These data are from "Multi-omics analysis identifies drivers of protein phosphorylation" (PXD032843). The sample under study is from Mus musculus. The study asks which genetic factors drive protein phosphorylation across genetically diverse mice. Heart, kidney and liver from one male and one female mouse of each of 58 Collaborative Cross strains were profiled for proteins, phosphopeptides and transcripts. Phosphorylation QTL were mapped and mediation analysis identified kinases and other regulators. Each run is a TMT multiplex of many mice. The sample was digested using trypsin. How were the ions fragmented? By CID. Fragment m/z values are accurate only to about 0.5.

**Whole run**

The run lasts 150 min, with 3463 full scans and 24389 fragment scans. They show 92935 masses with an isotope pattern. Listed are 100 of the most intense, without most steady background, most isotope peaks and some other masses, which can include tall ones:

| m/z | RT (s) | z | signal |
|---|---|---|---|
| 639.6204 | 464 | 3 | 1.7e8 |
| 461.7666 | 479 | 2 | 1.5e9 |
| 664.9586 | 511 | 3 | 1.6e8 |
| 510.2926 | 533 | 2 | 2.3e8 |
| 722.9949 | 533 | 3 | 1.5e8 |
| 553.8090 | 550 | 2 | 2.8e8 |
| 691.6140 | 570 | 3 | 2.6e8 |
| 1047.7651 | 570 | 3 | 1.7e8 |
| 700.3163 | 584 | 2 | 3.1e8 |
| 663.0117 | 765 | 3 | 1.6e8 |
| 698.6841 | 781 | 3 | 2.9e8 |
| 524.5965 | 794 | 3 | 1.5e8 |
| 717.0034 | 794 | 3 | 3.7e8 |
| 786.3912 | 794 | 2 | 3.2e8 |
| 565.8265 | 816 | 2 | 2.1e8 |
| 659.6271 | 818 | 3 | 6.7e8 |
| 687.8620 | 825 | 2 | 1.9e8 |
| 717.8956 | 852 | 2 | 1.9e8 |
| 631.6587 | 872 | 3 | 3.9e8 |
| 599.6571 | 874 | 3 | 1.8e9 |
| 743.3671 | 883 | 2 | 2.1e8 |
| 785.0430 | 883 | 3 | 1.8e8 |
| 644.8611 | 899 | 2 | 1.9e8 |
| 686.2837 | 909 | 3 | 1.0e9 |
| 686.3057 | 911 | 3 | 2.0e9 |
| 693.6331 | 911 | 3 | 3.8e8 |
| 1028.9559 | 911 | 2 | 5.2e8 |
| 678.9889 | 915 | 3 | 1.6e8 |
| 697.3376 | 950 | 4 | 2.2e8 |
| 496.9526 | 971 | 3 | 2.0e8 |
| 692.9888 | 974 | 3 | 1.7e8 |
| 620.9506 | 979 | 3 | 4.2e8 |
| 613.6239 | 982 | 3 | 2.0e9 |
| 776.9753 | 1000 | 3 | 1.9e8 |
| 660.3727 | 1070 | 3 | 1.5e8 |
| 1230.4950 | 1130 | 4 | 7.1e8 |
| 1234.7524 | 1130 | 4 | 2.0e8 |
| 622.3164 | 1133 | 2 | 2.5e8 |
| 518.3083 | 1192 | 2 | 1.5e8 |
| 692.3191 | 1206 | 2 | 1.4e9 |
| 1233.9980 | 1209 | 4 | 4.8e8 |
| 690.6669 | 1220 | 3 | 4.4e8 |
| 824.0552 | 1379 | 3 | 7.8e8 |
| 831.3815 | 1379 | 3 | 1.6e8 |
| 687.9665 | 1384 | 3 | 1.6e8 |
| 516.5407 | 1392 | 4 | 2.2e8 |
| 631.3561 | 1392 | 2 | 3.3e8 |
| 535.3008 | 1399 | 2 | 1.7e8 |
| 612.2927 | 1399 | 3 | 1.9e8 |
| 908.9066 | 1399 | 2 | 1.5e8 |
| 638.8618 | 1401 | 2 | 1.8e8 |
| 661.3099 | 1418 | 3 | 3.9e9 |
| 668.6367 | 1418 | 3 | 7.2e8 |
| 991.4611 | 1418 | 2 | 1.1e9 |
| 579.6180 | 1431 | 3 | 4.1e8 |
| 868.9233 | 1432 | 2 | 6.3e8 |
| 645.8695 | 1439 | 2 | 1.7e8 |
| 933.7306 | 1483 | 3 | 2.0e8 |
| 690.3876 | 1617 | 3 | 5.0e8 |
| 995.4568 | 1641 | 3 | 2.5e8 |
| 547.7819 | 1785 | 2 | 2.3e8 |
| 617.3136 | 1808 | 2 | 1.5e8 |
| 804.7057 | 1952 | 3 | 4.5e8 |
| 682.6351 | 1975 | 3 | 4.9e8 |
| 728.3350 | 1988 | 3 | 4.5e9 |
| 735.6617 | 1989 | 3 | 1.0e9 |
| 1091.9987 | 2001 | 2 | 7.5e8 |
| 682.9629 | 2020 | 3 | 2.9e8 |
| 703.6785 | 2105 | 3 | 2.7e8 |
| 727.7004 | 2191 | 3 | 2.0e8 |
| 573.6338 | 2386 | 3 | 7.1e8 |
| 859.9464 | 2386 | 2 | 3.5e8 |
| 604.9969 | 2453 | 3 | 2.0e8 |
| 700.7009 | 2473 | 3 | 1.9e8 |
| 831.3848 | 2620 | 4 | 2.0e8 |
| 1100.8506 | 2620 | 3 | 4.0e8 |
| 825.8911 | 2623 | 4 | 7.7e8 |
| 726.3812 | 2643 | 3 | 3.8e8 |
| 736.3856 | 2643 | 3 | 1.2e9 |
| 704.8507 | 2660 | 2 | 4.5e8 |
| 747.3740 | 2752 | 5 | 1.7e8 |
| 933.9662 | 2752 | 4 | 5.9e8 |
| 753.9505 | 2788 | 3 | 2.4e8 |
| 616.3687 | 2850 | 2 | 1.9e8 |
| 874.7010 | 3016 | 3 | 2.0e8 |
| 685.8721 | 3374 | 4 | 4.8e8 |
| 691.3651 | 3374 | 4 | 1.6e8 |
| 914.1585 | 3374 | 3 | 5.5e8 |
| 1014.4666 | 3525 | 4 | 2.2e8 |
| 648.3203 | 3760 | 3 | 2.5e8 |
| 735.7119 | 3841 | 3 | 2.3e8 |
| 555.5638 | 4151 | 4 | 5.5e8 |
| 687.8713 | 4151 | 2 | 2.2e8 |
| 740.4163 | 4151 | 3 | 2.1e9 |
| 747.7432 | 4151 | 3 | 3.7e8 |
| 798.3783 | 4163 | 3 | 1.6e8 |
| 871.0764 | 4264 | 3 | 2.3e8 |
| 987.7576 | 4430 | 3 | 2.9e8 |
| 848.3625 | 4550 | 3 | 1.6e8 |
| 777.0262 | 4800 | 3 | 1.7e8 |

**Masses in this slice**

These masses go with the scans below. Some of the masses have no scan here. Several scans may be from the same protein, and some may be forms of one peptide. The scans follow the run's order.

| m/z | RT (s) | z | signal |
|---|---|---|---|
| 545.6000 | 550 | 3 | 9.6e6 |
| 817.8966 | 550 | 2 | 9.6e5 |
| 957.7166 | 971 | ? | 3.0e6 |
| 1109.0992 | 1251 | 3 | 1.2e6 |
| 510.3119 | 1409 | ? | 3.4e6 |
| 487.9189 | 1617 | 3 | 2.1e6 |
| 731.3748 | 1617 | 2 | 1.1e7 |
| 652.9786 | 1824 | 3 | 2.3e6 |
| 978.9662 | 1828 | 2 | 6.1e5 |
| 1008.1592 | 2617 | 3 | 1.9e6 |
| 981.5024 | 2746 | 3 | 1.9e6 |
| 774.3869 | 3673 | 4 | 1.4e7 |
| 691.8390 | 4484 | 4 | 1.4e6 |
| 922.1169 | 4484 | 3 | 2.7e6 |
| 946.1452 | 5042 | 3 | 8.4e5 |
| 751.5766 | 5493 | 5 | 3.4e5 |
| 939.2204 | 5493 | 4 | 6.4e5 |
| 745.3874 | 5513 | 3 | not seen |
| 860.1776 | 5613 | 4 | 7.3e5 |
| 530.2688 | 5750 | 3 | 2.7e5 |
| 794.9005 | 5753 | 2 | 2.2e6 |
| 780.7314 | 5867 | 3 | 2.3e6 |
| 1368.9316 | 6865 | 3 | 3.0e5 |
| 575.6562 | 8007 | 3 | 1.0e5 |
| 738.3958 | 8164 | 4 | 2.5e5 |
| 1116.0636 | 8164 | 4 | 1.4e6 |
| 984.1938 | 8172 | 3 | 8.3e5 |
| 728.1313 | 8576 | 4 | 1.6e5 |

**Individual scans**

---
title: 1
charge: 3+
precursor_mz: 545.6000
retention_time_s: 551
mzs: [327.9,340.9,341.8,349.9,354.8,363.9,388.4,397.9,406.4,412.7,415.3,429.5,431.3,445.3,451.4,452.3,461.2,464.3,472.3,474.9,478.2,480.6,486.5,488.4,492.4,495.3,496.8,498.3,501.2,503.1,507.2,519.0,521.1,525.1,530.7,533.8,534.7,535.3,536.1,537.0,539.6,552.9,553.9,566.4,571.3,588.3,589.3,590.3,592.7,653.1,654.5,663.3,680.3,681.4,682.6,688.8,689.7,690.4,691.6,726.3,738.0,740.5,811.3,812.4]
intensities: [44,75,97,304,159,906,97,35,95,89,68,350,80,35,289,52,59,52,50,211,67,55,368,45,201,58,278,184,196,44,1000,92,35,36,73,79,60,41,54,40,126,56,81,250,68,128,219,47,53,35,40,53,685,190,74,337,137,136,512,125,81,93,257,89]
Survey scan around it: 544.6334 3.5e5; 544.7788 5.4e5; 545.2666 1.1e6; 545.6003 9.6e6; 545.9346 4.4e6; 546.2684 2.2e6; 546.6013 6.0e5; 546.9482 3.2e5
Peak identities: 363.9 b5-H3PO4++; 406.4 y4++; 412.7 b5++; 429.5 b6-H3PO4++; 431.3 b2-H3PO4; 451.4 y1; 452.3 y1 iso1; 474.9 y5++; 478.2 b6++; 486.5 b7-H3PO4++; 488.4 b3-H3PO4; 501.2 a2; 535.3 b7++; 539.6 precursor-H2O+++; 553.9 y7++; 566.4 y2; 588.3 y8-H3PO4++; 589.3 b4-H3PO4; 590.3 b4-H3PO4 iso1; 592.7 b8++; 680.3 y3; 681.4 y3 iso1; 726.3 b5-H3PO4; 811.3 y4; 812.4 y4 iso1
Best hit: (tmtpro)-GS(ph)GTHMNDK(tmtpro) (prob. 95%)
From: Basigin (Bsg, P18572)

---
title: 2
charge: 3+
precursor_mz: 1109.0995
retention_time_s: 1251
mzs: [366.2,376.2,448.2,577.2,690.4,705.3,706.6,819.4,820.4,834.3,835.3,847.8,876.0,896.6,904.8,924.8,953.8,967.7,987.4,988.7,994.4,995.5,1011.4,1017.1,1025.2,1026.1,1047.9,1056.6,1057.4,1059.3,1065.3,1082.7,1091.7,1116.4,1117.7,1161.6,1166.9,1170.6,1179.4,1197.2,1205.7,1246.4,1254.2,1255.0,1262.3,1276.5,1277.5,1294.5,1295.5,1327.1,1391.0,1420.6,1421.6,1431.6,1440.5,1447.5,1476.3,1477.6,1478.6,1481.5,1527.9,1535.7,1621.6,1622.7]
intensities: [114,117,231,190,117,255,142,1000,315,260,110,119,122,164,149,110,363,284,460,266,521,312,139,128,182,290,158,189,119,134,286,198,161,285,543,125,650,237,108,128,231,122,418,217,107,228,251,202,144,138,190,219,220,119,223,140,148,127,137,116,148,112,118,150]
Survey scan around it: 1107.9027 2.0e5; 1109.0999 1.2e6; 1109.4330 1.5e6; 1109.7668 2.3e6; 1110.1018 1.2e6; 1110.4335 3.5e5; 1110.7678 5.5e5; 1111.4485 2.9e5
Peak identities: 376.2 b1; 448.2 y3; 577.2 y4; 690.4 b4; 705.3 y5; 819.4 b5; 820.4 b5 iso1; 834.3 y6; 835.3 y6 iso1; 876.0 y16-H3PO4++; 896.6 y15++; 924.8 y16++; 953.8 y17++; 987.4 b7; 994.4 y7; 995.5 y7 iso1; 1025.2 y19++ or b19-H3PO4++; 1056.6 y20-H3PO4++; 1116.4 b8; 1117.7 b21-H3PO4++; 1179.4 y9; 1205.7 y22++; 1246.4 b22++; 1254.2 y23++; 1262.3 b23-H3PO4++; 1276.5 b9 or y10-H2O; 1294.5 y10; 1295.5 y10 iso1; 1420.6 b11; 1421.6 b11 iso1; 1447.5 y26++ or b26-H3PO4++; 1477.6 b12; 1478.6 b12 iso1; 1621.6 b14
Best hit: (tmtpro)-AGPC(cam)EPAEC(cam)GSGGSGS(ph)GEDNAC(cam)EQELC(cam)R (prob. 80%) or (tmtpro)-AGPC(cam)EPAEC(cam)GSGGS(ph)GSGEDNAC(cam)EQELC(cam)R (prob. 20%)
The doubt is over which residue is modified.
From: Agrin (Agrn, A2ASQ1)

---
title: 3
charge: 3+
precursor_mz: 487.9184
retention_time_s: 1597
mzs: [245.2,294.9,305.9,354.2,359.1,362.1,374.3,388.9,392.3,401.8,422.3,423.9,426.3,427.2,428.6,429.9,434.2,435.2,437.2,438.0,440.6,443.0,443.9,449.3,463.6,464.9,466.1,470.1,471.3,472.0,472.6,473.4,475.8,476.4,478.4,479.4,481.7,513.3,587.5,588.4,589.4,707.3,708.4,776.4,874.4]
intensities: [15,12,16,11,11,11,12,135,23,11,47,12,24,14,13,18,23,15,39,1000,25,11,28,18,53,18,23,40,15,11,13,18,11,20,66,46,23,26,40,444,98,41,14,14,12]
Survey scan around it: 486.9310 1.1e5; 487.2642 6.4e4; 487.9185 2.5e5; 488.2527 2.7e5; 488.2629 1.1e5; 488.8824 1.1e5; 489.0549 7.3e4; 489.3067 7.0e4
Peak identities: 388.9 y8-H3PO4++; 392.3 b1; 426.3 b6-H3PO4++; 438.0 y8++; 478.4 y9-H2O++; 513.3 y5; 588.4 b3; 589.4 b3 iso1
Best hit: (tmtpro)-SPVPS(ph)PPGSPR (prob. 90%) or (tmtpro)-SPVPSPPGS(ph)PR (prob. 10%)
The doubt is over which residue is modified.
From: Heat shock 70 kDa protein 12B (Hspa12b, Q9CZJ2)

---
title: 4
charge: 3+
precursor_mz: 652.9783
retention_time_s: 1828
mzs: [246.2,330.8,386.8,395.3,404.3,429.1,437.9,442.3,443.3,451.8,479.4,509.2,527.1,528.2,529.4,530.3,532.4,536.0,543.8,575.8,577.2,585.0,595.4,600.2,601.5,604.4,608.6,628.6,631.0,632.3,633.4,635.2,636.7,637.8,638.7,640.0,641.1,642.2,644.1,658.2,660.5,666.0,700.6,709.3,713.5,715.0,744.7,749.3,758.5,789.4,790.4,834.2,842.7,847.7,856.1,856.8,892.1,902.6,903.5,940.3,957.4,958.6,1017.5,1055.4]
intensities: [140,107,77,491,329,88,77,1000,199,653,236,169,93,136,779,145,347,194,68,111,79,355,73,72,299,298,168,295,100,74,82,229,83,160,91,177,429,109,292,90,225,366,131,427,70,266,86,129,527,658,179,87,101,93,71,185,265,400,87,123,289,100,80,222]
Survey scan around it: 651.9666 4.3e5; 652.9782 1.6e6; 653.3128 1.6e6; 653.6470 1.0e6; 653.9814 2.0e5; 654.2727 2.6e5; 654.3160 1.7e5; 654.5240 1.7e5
Peak identities: 246.2 y2; 395.3 b4++; 404.3 b1; 442.3 y4; 443.3 y4 iso1; 451.8 b5++; 479.4 y9-H3PO4++; 528.2 y9++; 529.4 y5; 530.3 y5 iso1; 532.4 b2; 536.0 y10-H3PO4++; 543.8 b7-H3PO4++; 585.0 y10++; 600.2 y11-H3PO4++; 601.5 b8-H3PO4++; 660.5 b3; 666.0 b9-H3PO4++; 709.3 b10-H3PO4++; 713.5 y12++; 715.0 b9++; 758.5 b10++; 789.4 b4; 790.4 b4 iso1; 892.1 b13++; 902.6 b5; 903.5 b5 iso1; 940.3 y8; 957.4 y9-H3PO4; 958.6 y9-H3PO4 iso1; 1017.5 b6; 1055.4 y9
Best hit: (tmtpro)-VQQEIDS(ph)DESPVAR (prob. 99%)
From: Nhs protein (Nhs, B7ZWM3)

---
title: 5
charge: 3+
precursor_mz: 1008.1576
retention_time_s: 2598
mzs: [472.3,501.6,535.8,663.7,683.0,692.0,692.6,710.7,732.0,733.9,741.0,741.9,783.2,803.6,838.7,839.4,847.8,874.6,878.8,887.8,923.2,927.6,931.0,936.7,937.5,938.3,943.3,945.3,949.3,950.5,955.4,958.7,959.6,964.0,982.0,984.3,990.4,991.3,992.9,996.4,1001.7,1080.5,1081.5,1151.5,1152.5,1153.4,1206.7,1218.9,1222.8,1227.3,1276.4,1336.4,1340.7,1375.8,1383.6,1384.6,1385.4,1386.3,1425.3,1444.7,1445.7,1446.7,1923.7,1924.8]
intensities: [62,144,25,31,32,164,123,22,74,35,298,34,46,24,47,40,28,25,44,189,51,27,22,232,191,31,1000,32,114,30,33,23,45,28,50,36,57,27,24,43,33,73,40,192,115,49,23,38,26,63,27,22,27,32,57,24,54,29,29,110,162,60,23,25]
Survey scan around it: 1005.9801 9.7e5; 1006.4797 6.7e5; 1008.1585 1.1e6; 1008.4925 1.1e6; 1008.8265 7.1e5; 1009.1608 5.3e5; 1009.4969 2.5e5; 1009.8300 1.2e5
Peak identities: 472.3 y4; 501.6 y6++; 535.8 y7-H3PO4++; 692.0 y10-H3PO4++; 692.6 y9++; 741.0 y10++; 887.8 y12++ or y13-H3PO4++; 923.2 y14-H3PO4++; 936.7 y13++; 949.3 b6-H2O; 1001.7 y6; 1080.5 b7; 1081.5 b7 iso1; 1151.5 b8; 1152.5 b8 iso1; 1227.3 b17-H3PO4++; 1375.8 b20-H3PO4++; 1383.6 y9; 1384.6 y9 iso1; 1444.7 b11-H3PO4; 1923.7 b15-H3PO4; 1924.8 b15-H3PO4 iso1
Best hit: (tmtpro)-TQESC(cam)GIAPLT(ph)PSQS(ph)PK(tmtpro)PEAR (prob. 95%)
From: Heat shock 70 kDa protein 12B (Hspa12b, Q9CZJ2)

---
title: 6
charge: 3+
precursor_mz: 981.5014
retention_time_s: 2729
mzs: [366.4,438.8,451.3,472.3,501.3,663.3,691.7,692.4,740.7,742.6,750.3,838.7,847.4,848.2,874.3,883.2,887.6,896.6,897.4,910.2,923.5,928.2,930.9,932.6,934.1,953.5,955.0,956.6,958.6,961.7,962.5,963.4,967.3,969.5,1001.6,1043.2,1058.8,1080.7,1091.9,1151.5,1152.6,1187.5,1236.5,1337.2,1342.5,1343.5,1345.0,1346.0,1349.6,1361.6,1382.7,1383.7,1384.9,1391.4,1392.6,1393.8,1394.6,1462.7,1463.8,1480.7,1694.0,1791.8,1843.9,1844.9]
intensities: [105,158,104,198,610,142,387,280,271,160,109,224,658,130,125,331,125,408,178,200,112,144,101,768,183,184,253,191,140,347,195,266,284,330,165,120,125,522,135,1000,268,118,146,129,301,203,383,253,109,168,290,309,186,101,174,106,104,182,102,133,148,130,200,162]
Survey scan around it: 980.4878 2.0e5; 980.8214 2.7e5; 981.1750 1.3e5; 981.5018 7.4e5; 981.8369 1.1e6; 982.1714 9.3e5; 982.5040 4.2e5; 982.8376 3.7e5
Relative to scan 5, this peptide measures about 79.97 Da lighter. Recurring here: that scan's b7, b8, y4, y6, y6++, y9 and y10++. Shifted by that mass, divided by the ion's charge: scan 5's y13++ to 896.6.
Peak identities: 472.3 y4; 501.3 y6++; 663.3 b3; 691.7 y10-H3PO4++; 740.7 y10++; 742.6 y11-H3PO4++; 750.3 b4; 883.2 y14-H3PO4++; 896.6 y13++; 910.2 b5; 967.3 b6; 1001.6 y6; 1080.7 b7; 1151.5 b8; 1152.6 b8 iso1; 1187.5 b17-H3PO4++; 1236.5 b17++; 1349.6 b19++; 1361.6 b10; 1382.7 y10-H3PO4; 1383.7 y9; 1462.7 b11; 1463.8 b11 iso1; 1480.7 y10; 1791.8 y13; 1843.9 b15-H3PO4; 1844.9 b15-H3PO4 iso1
Best hit: (tmtpro)-TQESC(cam)GIAPLTPSQS(ph)PK(tmtpro)PEAR (prob. 85%) or (tmtpro)-TQESC(cam)GIAPLTPS(ph)QSPK(tmtpro)PEAR (prob. 10%)
The doubt is over which residue is modified.
From: Heat shock 70 kDa protein 12B (Hspa12b, Q9CZJ2)

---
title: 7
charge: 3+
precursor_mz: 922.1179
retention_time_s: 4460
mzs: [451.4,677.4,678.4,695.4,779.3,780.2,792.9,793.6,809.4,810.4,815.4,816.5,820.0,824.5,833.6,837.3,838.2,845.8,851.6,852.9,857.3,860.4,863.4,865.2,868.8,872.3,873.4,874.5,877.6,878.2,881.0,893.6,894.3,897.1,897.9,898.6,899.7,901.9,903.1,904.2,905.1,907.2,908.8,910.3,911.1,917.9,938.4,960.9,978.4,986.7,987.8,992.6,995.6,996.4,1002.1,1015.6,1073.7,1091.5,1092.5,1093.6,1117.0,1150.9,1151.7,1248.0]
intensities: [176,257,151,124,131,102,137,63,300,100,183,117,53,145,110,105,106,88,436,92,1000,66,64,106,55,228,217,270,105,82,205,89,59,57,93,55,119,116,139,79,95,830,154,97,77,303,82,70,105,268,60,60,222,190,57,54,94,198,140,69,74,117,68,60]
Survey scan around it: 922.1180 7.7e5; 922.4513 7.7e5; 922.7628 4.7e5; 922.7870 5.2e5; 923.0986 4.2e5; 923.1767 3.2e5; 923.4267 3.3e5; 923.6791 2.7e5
Peak identities: 451.4 y1; 677.4 y3; 792.9 b11++; 833.6 y5-H3PO4; 837.3 y11++; 865.2 b12-H2O++; 894.3 y12++; 917.9 b13++; 960.9 b14++; 995.6 b15-H3PO4++; 1091.5 b7; 1092.5 b7 iso1
Best hit: (tmtpro)-ISEASWLPEEHYSSS(ph)PEK(tmtpro) (prob. 50%) or (tmtpro)-ISEASWLPEEHYS(ph)SSPEK(tmtpro) (prob. 20%) or (tmtpro)-ISEASWLPEEHY(ph)SSSPEK(tmtpro) (prob. 10%)
The doubt is over which residue is modified.
From: DmX-like protein 1 (Dmxl1, Q6PNC0)

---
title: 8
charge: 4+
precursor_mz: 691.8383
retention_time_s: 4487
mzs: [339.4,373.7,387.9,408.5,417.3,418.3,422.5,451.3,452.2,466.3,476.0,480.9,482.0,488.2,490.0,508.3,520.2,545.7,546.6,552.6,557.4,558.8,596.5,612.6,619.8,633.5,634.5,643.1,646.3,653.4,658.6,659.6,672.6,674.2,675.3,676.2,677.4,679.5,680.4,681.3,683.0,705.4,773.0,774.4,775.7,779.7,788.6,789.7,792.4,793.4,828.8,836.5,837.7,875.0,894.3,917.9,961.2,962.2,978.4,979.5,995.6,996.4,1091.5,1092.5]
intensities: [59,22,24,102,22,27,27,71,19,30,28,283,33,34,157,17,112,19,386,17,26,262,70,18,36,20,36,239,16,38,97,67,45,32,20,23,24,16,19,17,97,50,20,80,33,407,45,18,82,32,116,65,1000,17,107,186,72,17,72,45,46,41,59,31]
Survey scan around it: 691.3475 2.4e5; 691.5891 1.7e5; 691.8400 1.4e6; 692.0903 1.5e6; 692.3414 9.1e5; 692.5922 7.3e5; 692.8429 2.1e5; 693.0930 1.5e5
Peak identities: 373.7 y4-H3PO4++; 417.3 y5-H3PO4++; 418.3 b1; 451.3 y1; 452.2 y1 iso1; 490.0 b6++; 546.6 b7++; 558.8 y11+++; 634.5 b3; 658.6 y13+++; 677.4 y3; 705.4 b4; 774.4 b5-H2O; 779.7 y10-H2O++; 792.4 b5 or b11++; 828.8 y11-H2O++ or y11-NH3++; 837.7 y11++; 894.3 y12++; 917.9 b13++; 961.2 b14++; 995.6 b15-H3PO4++; 1091.5 b7; 1092.5 b7 iso1
Best hit: (tmtpro)-ISEASWLPEEHYSSS(ph)PEK(tmtpro) (prob. 95%)
From: DmX-like protein 1 (Dmxl1, Q6PNC0)

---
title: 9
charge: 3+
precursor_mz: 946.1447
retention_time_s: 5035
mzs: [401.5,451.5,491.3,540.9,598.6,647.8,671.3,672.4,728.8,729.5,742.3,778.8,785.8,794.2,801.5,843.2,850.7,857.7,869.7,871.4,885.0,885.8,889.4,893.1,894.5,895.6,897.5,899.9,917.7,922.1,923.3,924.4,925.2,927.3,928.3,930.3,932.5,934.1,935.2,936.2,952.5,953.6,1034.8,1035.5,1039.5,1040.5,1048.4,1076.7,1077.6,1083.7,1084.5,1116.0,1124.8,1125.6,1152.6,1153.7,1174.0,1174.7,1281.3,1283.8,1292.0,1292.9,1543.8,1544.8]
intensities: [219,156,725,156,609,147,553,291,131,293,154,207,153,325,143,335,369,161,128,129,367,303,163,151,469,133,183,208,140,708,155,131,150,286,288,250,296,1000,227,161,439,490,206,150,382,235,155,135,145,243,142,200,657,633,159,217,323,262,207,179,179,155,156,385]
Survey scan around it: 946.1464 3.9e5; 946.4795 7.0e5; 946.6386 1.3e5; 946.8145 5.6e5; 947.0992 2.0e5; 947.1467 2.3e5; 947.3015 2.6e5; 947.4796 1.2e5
Peak identities: 401.5 b5++; 491.3 b2; 540.9 b8-H3PO4++; 598.6 b9-H3PO4++; 671.3 y6; 672.4 y6 iso1; 728.8 b10++; 729.5 b11-H3PO4++; 742.3 y7; 778.8 b11++; 794.2 b12-H3PO4++; 801.5 b5; 843.2 b12++; 850.7 b13-H3PO4++; 899.9 b13++; 934.1 b14-H2O++; 952.5 y9; 1034.8 b17-H3PO4++; 1039.5 y10; 1040.5 y10 iso1; 1048.4 b7-NH3 or b16++; 1083.7 b17++; 1124.8 y21-H3PO4++; 1152.6 y11; 1174.0 y21++; 1543.8 y14
Best hit: (tmtpro)-ADGPRPS(ph)LDYVELSPLAPSSPQR (prob. 99%)
From: TRIO and F-actin-binding protein (Triobp, Q99KW3)

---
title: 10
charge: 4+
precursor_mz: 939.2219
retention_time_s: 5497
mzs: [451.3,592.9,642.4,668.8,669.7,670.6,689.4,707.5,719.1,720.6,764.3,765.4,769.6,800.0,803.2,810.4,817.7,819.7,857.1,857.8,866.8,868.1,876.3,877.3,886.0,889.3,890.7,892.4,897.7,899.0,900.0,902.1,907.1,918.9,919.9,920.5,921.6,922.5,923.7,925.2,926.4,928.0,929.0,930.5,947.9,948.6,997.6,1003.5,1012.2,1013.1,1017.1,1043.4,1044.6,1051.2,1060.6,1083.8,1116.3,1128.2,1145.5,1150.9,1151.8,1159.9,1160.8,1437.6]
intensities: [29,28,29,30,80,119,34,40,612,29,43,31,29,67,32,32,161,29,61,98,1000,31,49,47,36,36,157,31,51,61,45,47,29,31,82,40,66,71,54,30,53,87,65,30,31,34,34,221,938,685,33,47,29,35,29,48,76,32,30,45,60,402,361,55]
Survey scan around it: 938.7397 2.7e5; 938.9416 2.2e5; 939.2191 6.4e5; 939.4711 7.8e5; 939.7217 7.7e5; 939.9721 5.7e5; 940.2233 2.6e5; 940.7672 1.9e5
Peak identities: 592.9 y11-H3PO4++; 670.6 y12++; 719.1 y13++; 720.6 y14-H3PO4++; 764.3 b5; 817.7 y16-H3PO4++ or y15++; 857.8 y16-H2O++ or y16-NH3++; 866.8 y16++; 876.3 y7; 930.5 y17++; 1012.2 b17++; 1043.4 y8; 1044.6 y8 iso1; 1159.9 b20++
Best hit: (tmtpro)-AFAAVPTVHPPENSATQPPTPGPAAS(ph)PEQLSFR (prob. 85%) or (tmtpro)-AFAAVPTVHPPENSATQPPTPGPAASPEQLS(ph)FR (prob. 5%)
The doubt is over which residue is modified.
From: Isoform 1 of Protein scribble homolog (Scrib, Q80U72-1) (or a close relative)

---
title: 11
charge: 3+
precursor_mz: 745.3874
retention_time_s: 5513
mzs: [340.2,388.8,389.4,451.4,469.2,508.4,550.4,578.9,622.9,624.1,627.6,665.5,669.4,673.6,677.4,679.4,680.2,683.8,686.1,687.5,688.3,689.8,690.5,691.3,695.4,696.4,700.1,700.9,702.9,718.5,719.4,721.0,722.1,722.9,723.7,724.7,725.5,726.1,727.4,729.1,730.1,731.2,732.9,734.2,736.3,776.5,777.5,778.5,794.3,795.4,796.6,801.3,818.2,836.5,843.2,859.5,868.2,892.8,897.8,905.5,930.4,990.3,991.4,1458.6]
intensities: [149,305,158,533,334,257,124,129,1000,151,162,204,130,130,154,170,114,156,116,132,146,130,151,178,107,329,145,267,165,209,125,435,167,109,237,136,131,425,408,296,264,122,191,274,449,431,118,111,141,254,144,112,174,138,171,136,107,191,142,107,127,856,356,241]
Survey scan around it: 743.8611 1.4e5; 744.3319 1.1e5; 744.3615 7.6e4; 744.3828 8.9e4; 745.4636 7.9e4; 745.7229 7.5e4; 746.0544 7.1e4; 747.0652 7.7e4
Peak identities: 340.2 y3++; 388.8 y4++; 451.4 y1; 550.4 y2; 622.9 y8++; 665.5 b8++; 679.4 y3 or y9++; 721.0 b9-H2O++; 776.5 y4; 777.5 y4 iso1; 801.3 y11++; 843.2 b11++ or b12-H3PO4++; 892.8 b12++; 905.5 y5; 990.3 b5; 991.4 b5 iso1; 1458.6 b9
Best hit: (tmtpro)-T(ph)FEDIPLEEPEVK(tmtpro) (prob. 98%)
From: Vascular endothelial growth factor receptor 2 (Kdr, P35918)

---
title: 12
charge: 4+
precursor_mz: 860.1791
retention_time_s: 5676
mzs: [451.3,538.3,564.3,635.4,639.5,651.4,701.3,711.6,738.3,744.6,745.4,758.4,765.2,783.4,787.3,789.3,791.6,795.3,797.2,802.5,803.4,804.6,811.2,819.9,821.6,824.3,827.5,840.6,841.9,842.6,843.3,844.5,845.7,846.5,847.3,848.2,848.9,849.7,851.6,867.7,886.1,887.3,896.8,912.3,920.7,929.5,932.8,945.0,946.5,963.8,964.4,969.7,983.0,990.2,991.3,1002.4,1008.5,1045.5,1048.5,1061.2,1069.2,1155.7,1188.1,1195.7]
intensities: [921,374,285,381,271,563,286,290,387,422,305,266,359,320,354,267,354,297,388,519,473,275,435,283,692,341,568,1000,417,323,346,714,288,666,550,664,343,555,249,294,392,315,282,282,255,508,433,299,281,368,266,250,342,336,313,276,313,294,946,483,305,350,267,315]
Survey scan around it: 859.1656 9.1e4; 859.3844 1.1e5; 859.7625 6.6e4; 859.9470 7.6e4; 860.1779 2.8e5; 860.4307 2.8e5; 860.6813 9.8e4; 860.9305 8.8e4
Peak identities: 451.3 y1; 538.3 y2; 635.4 y3; 701.3 b4-H2O or y11++; 787.3 y13++; 802.5 y4; 945.0 y16++; 1002.4 y6; 1045.5 b17-H2O++; 1048.5 b7; 1195.7 y20++
Best hit: (tmtpro)-EGNNTDLPYLEENAATAASVASLS(ph)PSK(tmtpro) (prob. 80%)
From: Nhs protein (Nhs, B7ZWM3), if the peptide is right

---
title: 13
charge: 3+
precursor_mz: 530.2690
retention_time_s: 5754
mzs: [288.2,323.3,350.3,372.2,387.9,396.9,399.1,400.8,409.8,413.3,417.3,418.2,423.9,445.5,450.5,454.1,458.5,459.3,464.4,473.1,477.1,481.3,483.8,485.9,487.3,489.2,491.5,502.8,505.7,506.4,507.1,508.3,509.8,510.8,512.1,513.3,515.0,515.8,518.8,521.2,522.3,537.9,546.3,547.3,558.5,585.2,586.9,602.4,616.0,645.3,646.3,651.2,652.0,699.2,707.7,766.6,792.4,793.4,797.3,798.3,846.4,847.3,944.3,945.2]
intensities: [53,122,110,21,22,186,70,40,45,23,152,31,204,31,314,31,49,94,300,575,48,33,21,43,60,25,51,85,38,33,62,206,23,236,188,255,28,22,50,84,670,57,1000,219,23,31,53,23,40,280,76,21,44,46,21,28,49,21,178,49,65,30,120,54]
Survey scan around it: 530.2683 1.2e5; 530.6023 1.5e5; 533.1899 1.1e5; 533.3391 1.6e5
Peak identities: 288.2 y2; 323.3 y5++; 350.3 b4-H3PO4++; 396.9 y6++; 417.3 y3; 423.9 b5-H3PO4++; 473.1 b5++ or b6-H3PO4++; 487.3 b2-H3PO4; 502.8 y8++; 513.3 b6-H2O++; 522.3 b6++; 546.3 y4; 547.3 y4 iso1; 585.2 b2; 645.3 y5; 646.3 y5 iso1; 792.4 y6; 793.4 y6 iso1; 797.3 b4; 798.3 b4 iso1; 846.4 b5-H3PO4; 847.3 b5-H3PO4 iso1; 944.3 b5; 945.2 b5 iso1
Best hit: (tmtpro)-LS(ph)PDFVEELR (prob. 99%)
From: Isoform 1 of Protein scribble homolog (Scrib, Q80U72-1) (or a close relative)

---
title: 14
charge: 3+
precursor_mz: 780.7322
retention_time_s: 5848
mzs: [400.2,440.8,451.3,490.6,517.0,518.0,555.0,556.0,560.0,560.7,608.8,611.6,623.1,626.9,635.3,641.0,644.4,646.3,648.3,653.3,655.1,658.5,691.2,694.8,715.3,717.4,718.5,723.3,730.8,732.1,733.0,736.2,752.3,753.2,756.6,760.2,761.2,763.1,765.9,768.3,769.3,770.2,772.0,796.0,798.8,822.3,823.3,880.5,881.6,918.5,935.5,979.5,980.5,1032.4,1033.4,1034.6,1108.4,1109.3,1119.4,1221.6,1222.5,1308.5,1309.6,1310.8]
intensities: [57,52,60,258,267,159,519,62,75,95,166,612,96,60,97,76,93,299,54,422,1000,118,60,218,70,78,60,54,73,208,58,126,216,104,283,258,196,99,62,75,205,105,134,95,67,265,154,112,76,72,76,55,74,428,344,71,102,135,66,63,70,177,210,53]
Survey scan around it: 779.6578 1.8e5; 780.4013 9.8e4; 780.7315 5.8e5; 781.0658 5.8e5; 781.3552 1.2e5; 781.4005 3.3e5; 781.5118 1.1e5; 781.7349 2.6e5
Peak identities: 400.2 y3; 517.0 y9++; 555.0 b7++; 560.7 y10++; 611.6 b8++; 653.3 y6-H3PO4; 655.1 b9++; 717.4 b4; 730.8 y13++; 760.2 b11++; 822.3 y7; 823.3 y7 iso1; 880.5 b5; 881.6 b5 iso1; 935.5 y8; 979.5 b6; 1032.4 y9; 1033.4 y9 iso1; 1108.4 b7; 1119.4 y10; 1221.6 b8; 1308.5 b9
Best hit: (tmtpro)-PSLDYVELSPLAPSS(ph)PQR (prob. 70%) or (tmtpro)-PSLDYVELSPLAPS(ph)SPQR (prob. 25%)
The doubt is over which residue is modified.
From: TRIO and F-actin-binding protein (Triobp, Q99KW3)

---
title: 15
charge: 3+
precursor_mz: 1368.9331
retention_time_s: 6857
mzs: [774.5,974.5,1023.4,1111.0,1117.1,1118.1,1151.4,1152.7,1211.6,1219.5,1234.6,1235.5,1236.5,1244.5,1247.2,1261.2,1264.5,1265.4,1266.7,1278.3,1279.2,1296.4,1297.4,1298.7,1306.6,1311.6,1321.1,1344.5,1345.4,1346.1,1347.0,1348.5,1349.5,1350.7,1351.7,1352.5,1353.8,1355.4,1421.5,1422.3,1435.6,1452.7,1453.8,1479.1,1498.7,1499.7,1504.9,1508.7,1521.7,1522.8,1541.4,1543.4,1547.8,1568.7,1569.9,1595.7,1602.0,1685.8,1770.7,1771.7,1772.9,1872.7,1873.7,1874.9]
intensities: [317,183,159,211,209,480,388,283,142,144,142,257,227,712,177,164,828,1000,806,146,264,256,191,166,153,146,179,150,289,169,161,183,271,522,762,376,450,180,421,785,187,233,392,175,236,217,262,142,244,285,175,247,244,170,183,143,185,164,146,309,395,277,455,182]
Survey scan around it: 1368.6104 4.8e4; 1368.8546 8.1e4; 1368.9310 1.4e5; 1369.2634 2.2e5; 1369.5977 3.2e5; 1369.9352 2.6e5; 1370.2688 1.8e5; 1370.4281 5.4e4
Peak identities: 774.5 y6; 974.5 y8; 1117.1 y19++; 1118.1 b17++; 1151.4 b7; 1211.6 b19++; 1235.5 y10; 1236.5 y10 iso1; 1264.5 b8; 1350.7 y11; 1351.7 b9; 1352.5 b9 iso1; 1421.5 y25++; 1435.6 b23++ or b10-NH3; 1452.7 b10; 1521.7 b11-H3PO4; 1522.8 b11-H3PO4 iso1; 1568.7 y13; 1770.7 y15; 1872.7 b14
Best hit: (tmtpro)-SQEDEEEISTS(ph)PGVSEFVSDAFDTC(cam)SLNQEDLR (prob. 70%) or (tmtpro)-SQEDEEEISTSPGVS(ph)EFVSDAFDTC(cam)SLNQEDLR (prob. 10%)
The doubt is over which residue is modified.
From: Synapse-associated protein 1 (Syap1, Q9D5V6)

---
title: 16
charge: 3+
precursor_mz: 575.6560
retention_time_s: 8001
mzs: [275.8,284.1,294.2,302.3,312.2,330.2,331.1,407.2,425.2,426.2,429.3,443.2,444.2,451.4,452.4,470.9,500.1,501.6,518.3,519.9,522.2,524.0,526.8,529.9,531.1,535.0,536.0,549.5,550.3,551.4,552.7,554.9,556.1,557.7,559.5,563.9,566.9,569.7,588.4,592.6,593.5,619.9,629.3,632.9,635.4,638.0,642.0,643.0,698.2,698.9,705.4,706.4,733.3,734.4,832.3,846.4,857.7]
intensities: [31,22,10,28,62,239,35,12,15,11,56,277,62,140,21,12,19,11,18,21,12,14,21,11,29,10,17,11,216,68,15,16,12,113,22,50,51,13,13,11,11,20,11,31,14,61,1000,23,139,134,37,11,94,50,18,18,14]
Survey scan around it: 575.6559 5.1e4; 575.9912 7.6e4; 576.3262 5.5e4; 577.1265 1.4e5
Peak identities: 275.8 y2++; 302.3 a3; 312.2 b3-H2O; 330.2 b3; 429.3 y5++; 443.2 b4; 444.2 b4 iso1; 451.4 y1; 452.4 y1 iso1; 519.9 y6++; 550.3 y2; 551.4 y2 iso1; 638.0 b11++; 642.0 y8++; 698.2 y9++
Best hit: (ac)-SSILPFT(ph)PPIVK(tmtpro) (prob. 99%)
From: Mothers against decapentaplegic homolog 3 (Smad3, Q8BUN5)

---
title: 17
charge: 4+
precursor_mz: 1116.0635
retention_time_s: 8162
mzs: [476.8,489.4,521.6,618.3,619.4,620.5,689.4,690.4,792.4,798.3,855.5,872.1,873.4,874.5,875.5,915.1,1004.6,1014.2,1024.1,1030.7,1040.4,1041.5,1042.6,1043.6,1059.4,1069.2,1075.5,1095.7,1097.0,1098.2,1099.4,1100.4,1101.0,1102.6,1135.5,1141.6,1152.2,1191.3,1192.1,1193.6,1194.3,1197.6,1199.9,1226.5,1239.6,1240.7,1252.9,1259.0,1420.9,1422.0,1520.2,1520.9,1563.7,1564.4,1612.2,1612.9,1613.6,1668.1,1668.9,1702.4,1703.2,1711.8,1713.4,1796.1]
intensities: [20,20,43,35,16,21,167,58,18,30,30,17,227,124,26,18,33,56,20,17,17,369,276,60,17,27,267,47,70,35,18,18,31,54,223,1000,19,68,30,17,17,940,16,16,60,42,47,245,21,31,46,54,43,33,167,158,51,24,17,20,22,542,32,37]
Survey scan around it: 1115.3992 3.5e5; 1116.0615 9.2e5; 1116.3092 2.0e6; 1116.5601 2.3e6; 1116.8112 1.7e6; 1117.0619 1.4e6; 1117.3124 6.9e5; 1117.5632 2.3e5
Peak identities: 489.4 b2; 618.3 b3; 619.4 b3 iso1; 689.4 b4; 690.4 b4 iso1; 855.5 b6-H2O; 873.4 b6; 874.5 b6 iso1; 1004.6 y8; 1041.5 b8; 1042.6 b8 iso1; 1197.6 b21++; 1239.6 b10; 1240.7 b10 iso1; 1420.9 y25++; 1520.9 b13; 1612.2 y29++; 1613.6 y30-H3PO4++
Best hit: (tmtpro)-LAEAPSPAPTPSPTPLEDFGLQTSASPGRLS(ph)PDFVEELR (prob. 55%) or (tmtpro)-LAEAPSPAPTPSPTPLEDFGLQTSAS(ph)PGRLSPDFVEELR (prob. 25%)
The doubt is over which residue is modified.
From: Isoform 1 of Protein scribble homolog (Scrib, Q80U72-1) (or a close relative), if the peptide is right

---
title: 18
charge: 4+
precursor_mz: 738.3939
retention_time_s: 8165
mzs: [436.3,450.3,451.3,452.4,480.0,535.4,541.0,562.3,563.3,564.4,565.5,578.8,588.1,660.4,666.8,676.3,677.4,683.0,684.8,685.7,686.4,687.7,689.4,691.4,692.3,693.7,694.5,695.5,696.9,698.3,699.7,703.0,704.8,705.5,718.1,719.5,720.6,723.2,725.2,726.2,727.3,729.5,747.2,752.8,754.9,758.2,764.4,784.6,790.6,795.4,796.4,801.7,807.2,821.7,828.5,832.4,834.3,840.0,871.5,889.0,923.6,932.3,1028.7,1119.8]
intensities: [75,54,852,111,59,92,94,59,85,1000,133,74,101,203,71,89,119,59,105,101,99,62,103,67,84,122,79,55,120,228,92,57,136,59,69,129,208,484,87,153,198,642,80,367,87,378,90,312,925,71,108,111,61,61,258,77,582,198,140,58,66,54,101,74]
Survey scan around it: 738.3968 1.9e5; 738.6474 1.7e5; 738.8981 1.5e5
Peak identities: 451.3 y1; 452.4 y1 iso1; 562.3 b2; 564.4 y2; 565.5 y2 iso1; 588.1 y8++; 660.4 y3-NH3 or b9-H3PO4++; 677.4 y3; 764.4 y4; 840.0 b13-H3PO4++ or y13-H2O++; 871.5 b5
Best hit: (tmtpro)-QEPVIS(ph)ESYNGSTPSILSLIK(tmtpro) (prob. 35%) or (tmtpro)-QEPVISES(ph)YNGSTPSILSLIK(tmtpro) (prob. 20%) or (tmtpro)-QEPVISESYNGST(ph)PSILSLIK(tmtpro) (prob. 15%) or (tmtpro)-QEPVISESYNGS(ph)TPSILSLIK(tmtpro) (prob. 5%)
The doubt is over which residue is modified.
From: DmX-like protein 1 (Dmxl1, Q6PNC0), if the peptide is right

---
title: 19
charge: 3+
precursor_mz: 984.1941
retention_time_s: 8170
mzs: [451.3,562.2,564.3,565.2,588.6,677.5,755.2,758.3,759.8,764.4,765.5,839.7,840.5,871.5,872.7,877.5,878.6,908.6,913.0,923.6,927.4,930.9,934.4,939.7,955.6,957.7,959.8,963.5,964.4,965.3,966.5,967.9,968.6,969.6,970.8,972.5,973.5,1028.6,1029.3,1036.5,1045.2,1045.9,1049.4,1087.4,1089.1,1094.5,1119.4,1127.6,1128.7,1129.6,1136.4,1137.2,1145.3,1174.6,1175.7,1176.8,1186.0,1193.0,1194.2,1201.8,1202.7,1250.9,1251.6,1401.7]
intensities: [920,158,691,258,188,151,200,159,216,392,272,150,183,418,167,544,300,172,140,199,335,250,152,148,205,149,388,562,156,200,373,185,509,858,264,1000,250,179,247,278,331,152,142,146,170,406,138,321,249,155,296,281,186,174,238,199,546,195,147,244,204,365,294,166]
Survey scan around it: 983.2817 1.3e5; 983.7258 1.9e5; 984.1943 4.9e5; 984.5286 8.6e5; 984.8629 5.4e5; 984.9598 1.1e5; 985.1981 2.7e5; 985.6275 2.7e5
Peak identities: 451.3 y1; 562.2 b2; 564.3 y2; 565.2 y2 iso1; 677.5 y3; 755.2 b11++; 758.3 b4; 764.4 y4; 871.5 b5; 872.7 b5 iso1; 877.5 y5; 878.6 y5 iso1; 1028.6 b16-H2O++; 1045.2 b17-H3PO4++; 1087.4 b7; 1145.3 b19-H3PO4++; 1174.6 y8 or b8; 1194.2 b19++; 1201.8 b20-H3PO4++; 1250.9 b20++; 1401.7 y11-H3PO4
Best hit: (tmtpro)-QEPVISESYNGST(ph)PSILSLIK(tmtpro) (prob. 40%) or (tmtpro)-QEPVISESYNGSTPS(ph)ILSLIK(tmtpro) (prob. 30%) or (tmtpro)-QEPVISESYNGS(ph)TPSILSLIK(tmtpro) (prob. 15%) or (tmtpro)-QEPVISES(ph)YNGSTPSILSLIK(tmtpro) (prob. 10%)
The doubt is over which residue is modified.
From: DmX-like protein 1 (Dmxl1, Q6PNC0)

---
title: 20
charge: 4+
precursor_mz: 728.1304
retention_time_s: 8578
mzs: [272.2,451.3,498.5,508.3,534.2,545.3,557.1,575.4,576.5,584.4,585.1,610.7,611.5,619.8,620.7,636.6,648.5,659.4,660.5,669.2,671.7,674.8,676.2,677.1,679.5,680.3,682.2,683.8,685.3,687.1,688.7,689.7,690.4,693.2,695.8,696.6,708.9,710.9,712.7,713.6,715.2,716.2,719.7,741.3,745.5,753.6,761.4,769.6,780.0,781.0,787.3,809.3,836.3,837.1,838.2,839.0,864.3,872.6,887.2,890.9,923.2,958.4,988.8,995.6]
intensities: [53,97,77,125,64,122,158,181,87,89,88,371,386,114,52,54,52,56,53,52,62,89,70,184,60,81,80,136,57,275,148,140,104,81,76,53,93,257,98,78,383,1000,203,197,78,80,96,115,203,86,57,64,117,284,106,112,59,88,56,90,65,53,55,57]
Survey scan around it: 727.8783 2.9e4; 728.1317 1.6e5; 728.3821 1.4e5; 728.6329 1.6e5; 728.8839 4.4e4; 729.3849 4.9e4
Peak identities: 272.2 y2; 508.3 y8++; 545.3 y4; 584.4 b3-H3PO4 or b8++; 682.2 b3; 687.1 y11++; 715.2 y12++; 741.3 b11++ or a4; 780.0 y13++; 787.3 y6; 836.3 y14++; 995.6 b6
Best hit: (tmtpro)-LS(ph)PSLLATALEGPYPVEEIC(cam)LPR (prob. 80%) or (tmtpro)-LSPS(ph)LLATALEGPYPVEEIC(cam)LPR (prob. 15%)
The doubt is over which residue is modified.
From: Isoform 1 of Protein scribble homolog (Scrib, Q80U72-1) (or a close relative)

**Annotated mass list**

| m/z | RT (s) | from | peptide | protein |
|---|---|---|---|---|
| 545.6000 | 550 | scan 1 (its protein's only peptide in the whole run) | (tmtpro)-GS(ph)GTHMNDK(tmtpro) | Bsg (rests on one peptide) |
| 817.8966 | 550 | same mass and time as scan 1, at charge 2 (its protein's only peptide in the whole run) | (tmtpro)-GS(ph)GTHMNDK(tmtpro) | Bsg (rests on one peptide) |
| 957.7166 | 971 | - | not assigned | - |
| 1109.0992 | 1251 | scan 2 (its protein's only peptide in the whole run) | (tmtpro)-AGPC(cam)EPAEC(cam)GSGGSGS(ph)GEDNAC(cam)EQELC(cam)R (site uncertain) | Agrn (rests on one peptide) |
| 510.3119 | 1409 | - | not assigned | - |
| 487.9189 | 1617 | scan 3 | (tmtpro)-SPVPS(ph)PPGSPR (site uncertain) | Hspa12b |
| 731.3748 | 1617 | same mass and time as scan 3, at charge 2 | (tmtpro)-SPVPS(ph)PPGSPR (site uncertain) | Hspa12b |
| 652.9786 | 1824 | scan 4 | (tmtpro)-VQQEIDS(ph)DESPVAR | Nhs |
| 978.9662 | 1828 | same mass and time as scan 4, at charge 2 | (tmtpro)-VQQEIDS(ph)DESPVAR | Nhs |
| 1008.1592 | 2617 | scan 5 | (tmtpro)-TQESC(cam)GIAPLT(ph)PSQS(ph)PK(tmtpro)PEAR | Hspa12b |
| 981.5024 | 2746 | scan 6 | (tmtpro)-TQESC(cam)GIAPLTPSQS(ph)PK(tmtpro)PEAR (site uncertain) | Hspa12b |
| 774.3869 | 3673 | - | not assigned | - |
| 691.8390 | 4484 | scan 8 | (tmtpro)-ISEASWLPEEHYSSS(ph)PEK(tmtpro) | Dmxl1 |
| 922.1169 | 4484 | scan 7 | (tmtpro)-ISEASWLPEEHYSSS(ph)PEK(tmtpro) (site uncertain) | Dmxl1 |
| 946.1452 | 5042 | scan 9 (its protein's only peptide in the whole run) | (tmtpro)-ADGPRPS(ph)LDYVELSPLAPSSPQR | Triobp (rests on one peptide) |
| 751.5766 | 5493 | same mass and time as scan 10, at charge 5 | (tmtpro)-AFAAVPTVHPPENSATQPPTPGPAAS(ph)PEQLSFR (site uncertain) | Scrib (or a close relative) |
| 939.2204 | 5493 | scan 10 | (tmtpro)-AFAAVPTVHPPENSATQPPTPGPAAS(ph)PEQLSFR (site uncertain) | Scrib (or a close relative) |
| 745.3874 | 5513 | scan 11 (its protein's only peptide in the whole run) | (tmtpro)-T(ph)FEDIPLEEPEVK(tmtpro) | Kdr (rests on one peptide) |
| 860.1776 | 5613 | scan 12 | (tmtpro)-EGNNTDLPYLEENAATAASVASLS(ph)PSK(tmtpro) (uncertain) | Nhs, if the peptide is right |
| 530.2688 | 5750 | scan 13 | (tmtpro)-LS(ph)PDFVEELR | Scrib (or a close relative) |
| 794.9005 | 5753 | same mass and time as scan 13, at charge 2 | (tmtpro)-LS(ph)PDFVEELR | Scrib (or a close relative) |
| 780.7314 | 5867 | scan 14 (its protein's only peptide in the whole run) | (tmtpro)-PSLDYVELSPLAPSS(ph)PQR (site uncertain) | Triobp (rests on one peptide) |
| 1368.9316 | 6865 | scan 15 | (tmtpro)-SQEDEEEISTS(ph)PGVSEFVSDAFDTC(cam)SLNQEDLR (site uncertain) | Syap1 |
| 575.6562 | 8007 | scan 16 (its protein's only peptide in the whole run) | (ac)-SSILPFT(ph)PPIVK(tmtpro) | Smad3 (rests on one peptide) |
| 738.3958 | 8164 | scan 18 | (tmtpro)-QEPVIS(ph)ESYNGSTPSILSLIK(tmtpro) (only a guess) | Dmxl1, if the peptide is right |
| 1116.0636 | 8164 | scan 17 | (tmtpro)-LAEAPSPAPTPSPTPLEDFGLQTSASPGRLS(ph)PDFVEELR (uncertain) | Scrib (or a close relative), if the peptide is right |
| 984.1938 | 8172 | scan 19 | (tmtpro)-QEPVISESYNGST(ph)PSILSLIK(tmtpro) (site uncertain) | Dmxl1 |
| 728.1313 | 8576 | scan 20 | (tmtpro)-LS(ph)PSLLATALEGPYPVEEIC(cam)LPR (site uncertain) | Scrib (or a close relative) |

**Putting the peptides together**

- Scans 3, 5 and 6: 2 peptides of Heat shock 70 kDa protein 12B (Hspa12b, Q9CZJ2). These scans cover residues 21-52 of its 685 residues.
- Scans 7, 8 and 19: 2 peptides of DmX-like protein 1 (Dmxl1, Q6PNC0). These scans cover residues 902-919 and 1244-1264 of its 3013 residues. Scan 18 may belong here too.
- Scans 9 and 14: 2 peptides of TRIO and F-actin-binding protein (Triobp, Q99KW3). These scans cover residues 1585-1607 of its 2014 residues.
- Scans 10, 13 and 20: 3 peptides of Isoform 1 of Protein scribble homolog (Scrib, Q80U72-1). These scans cover residues 973-995, 1306-1338 and 1547-1556 of its 1612 residues. Each could also come from a close relative. Scan 17 may belong here too.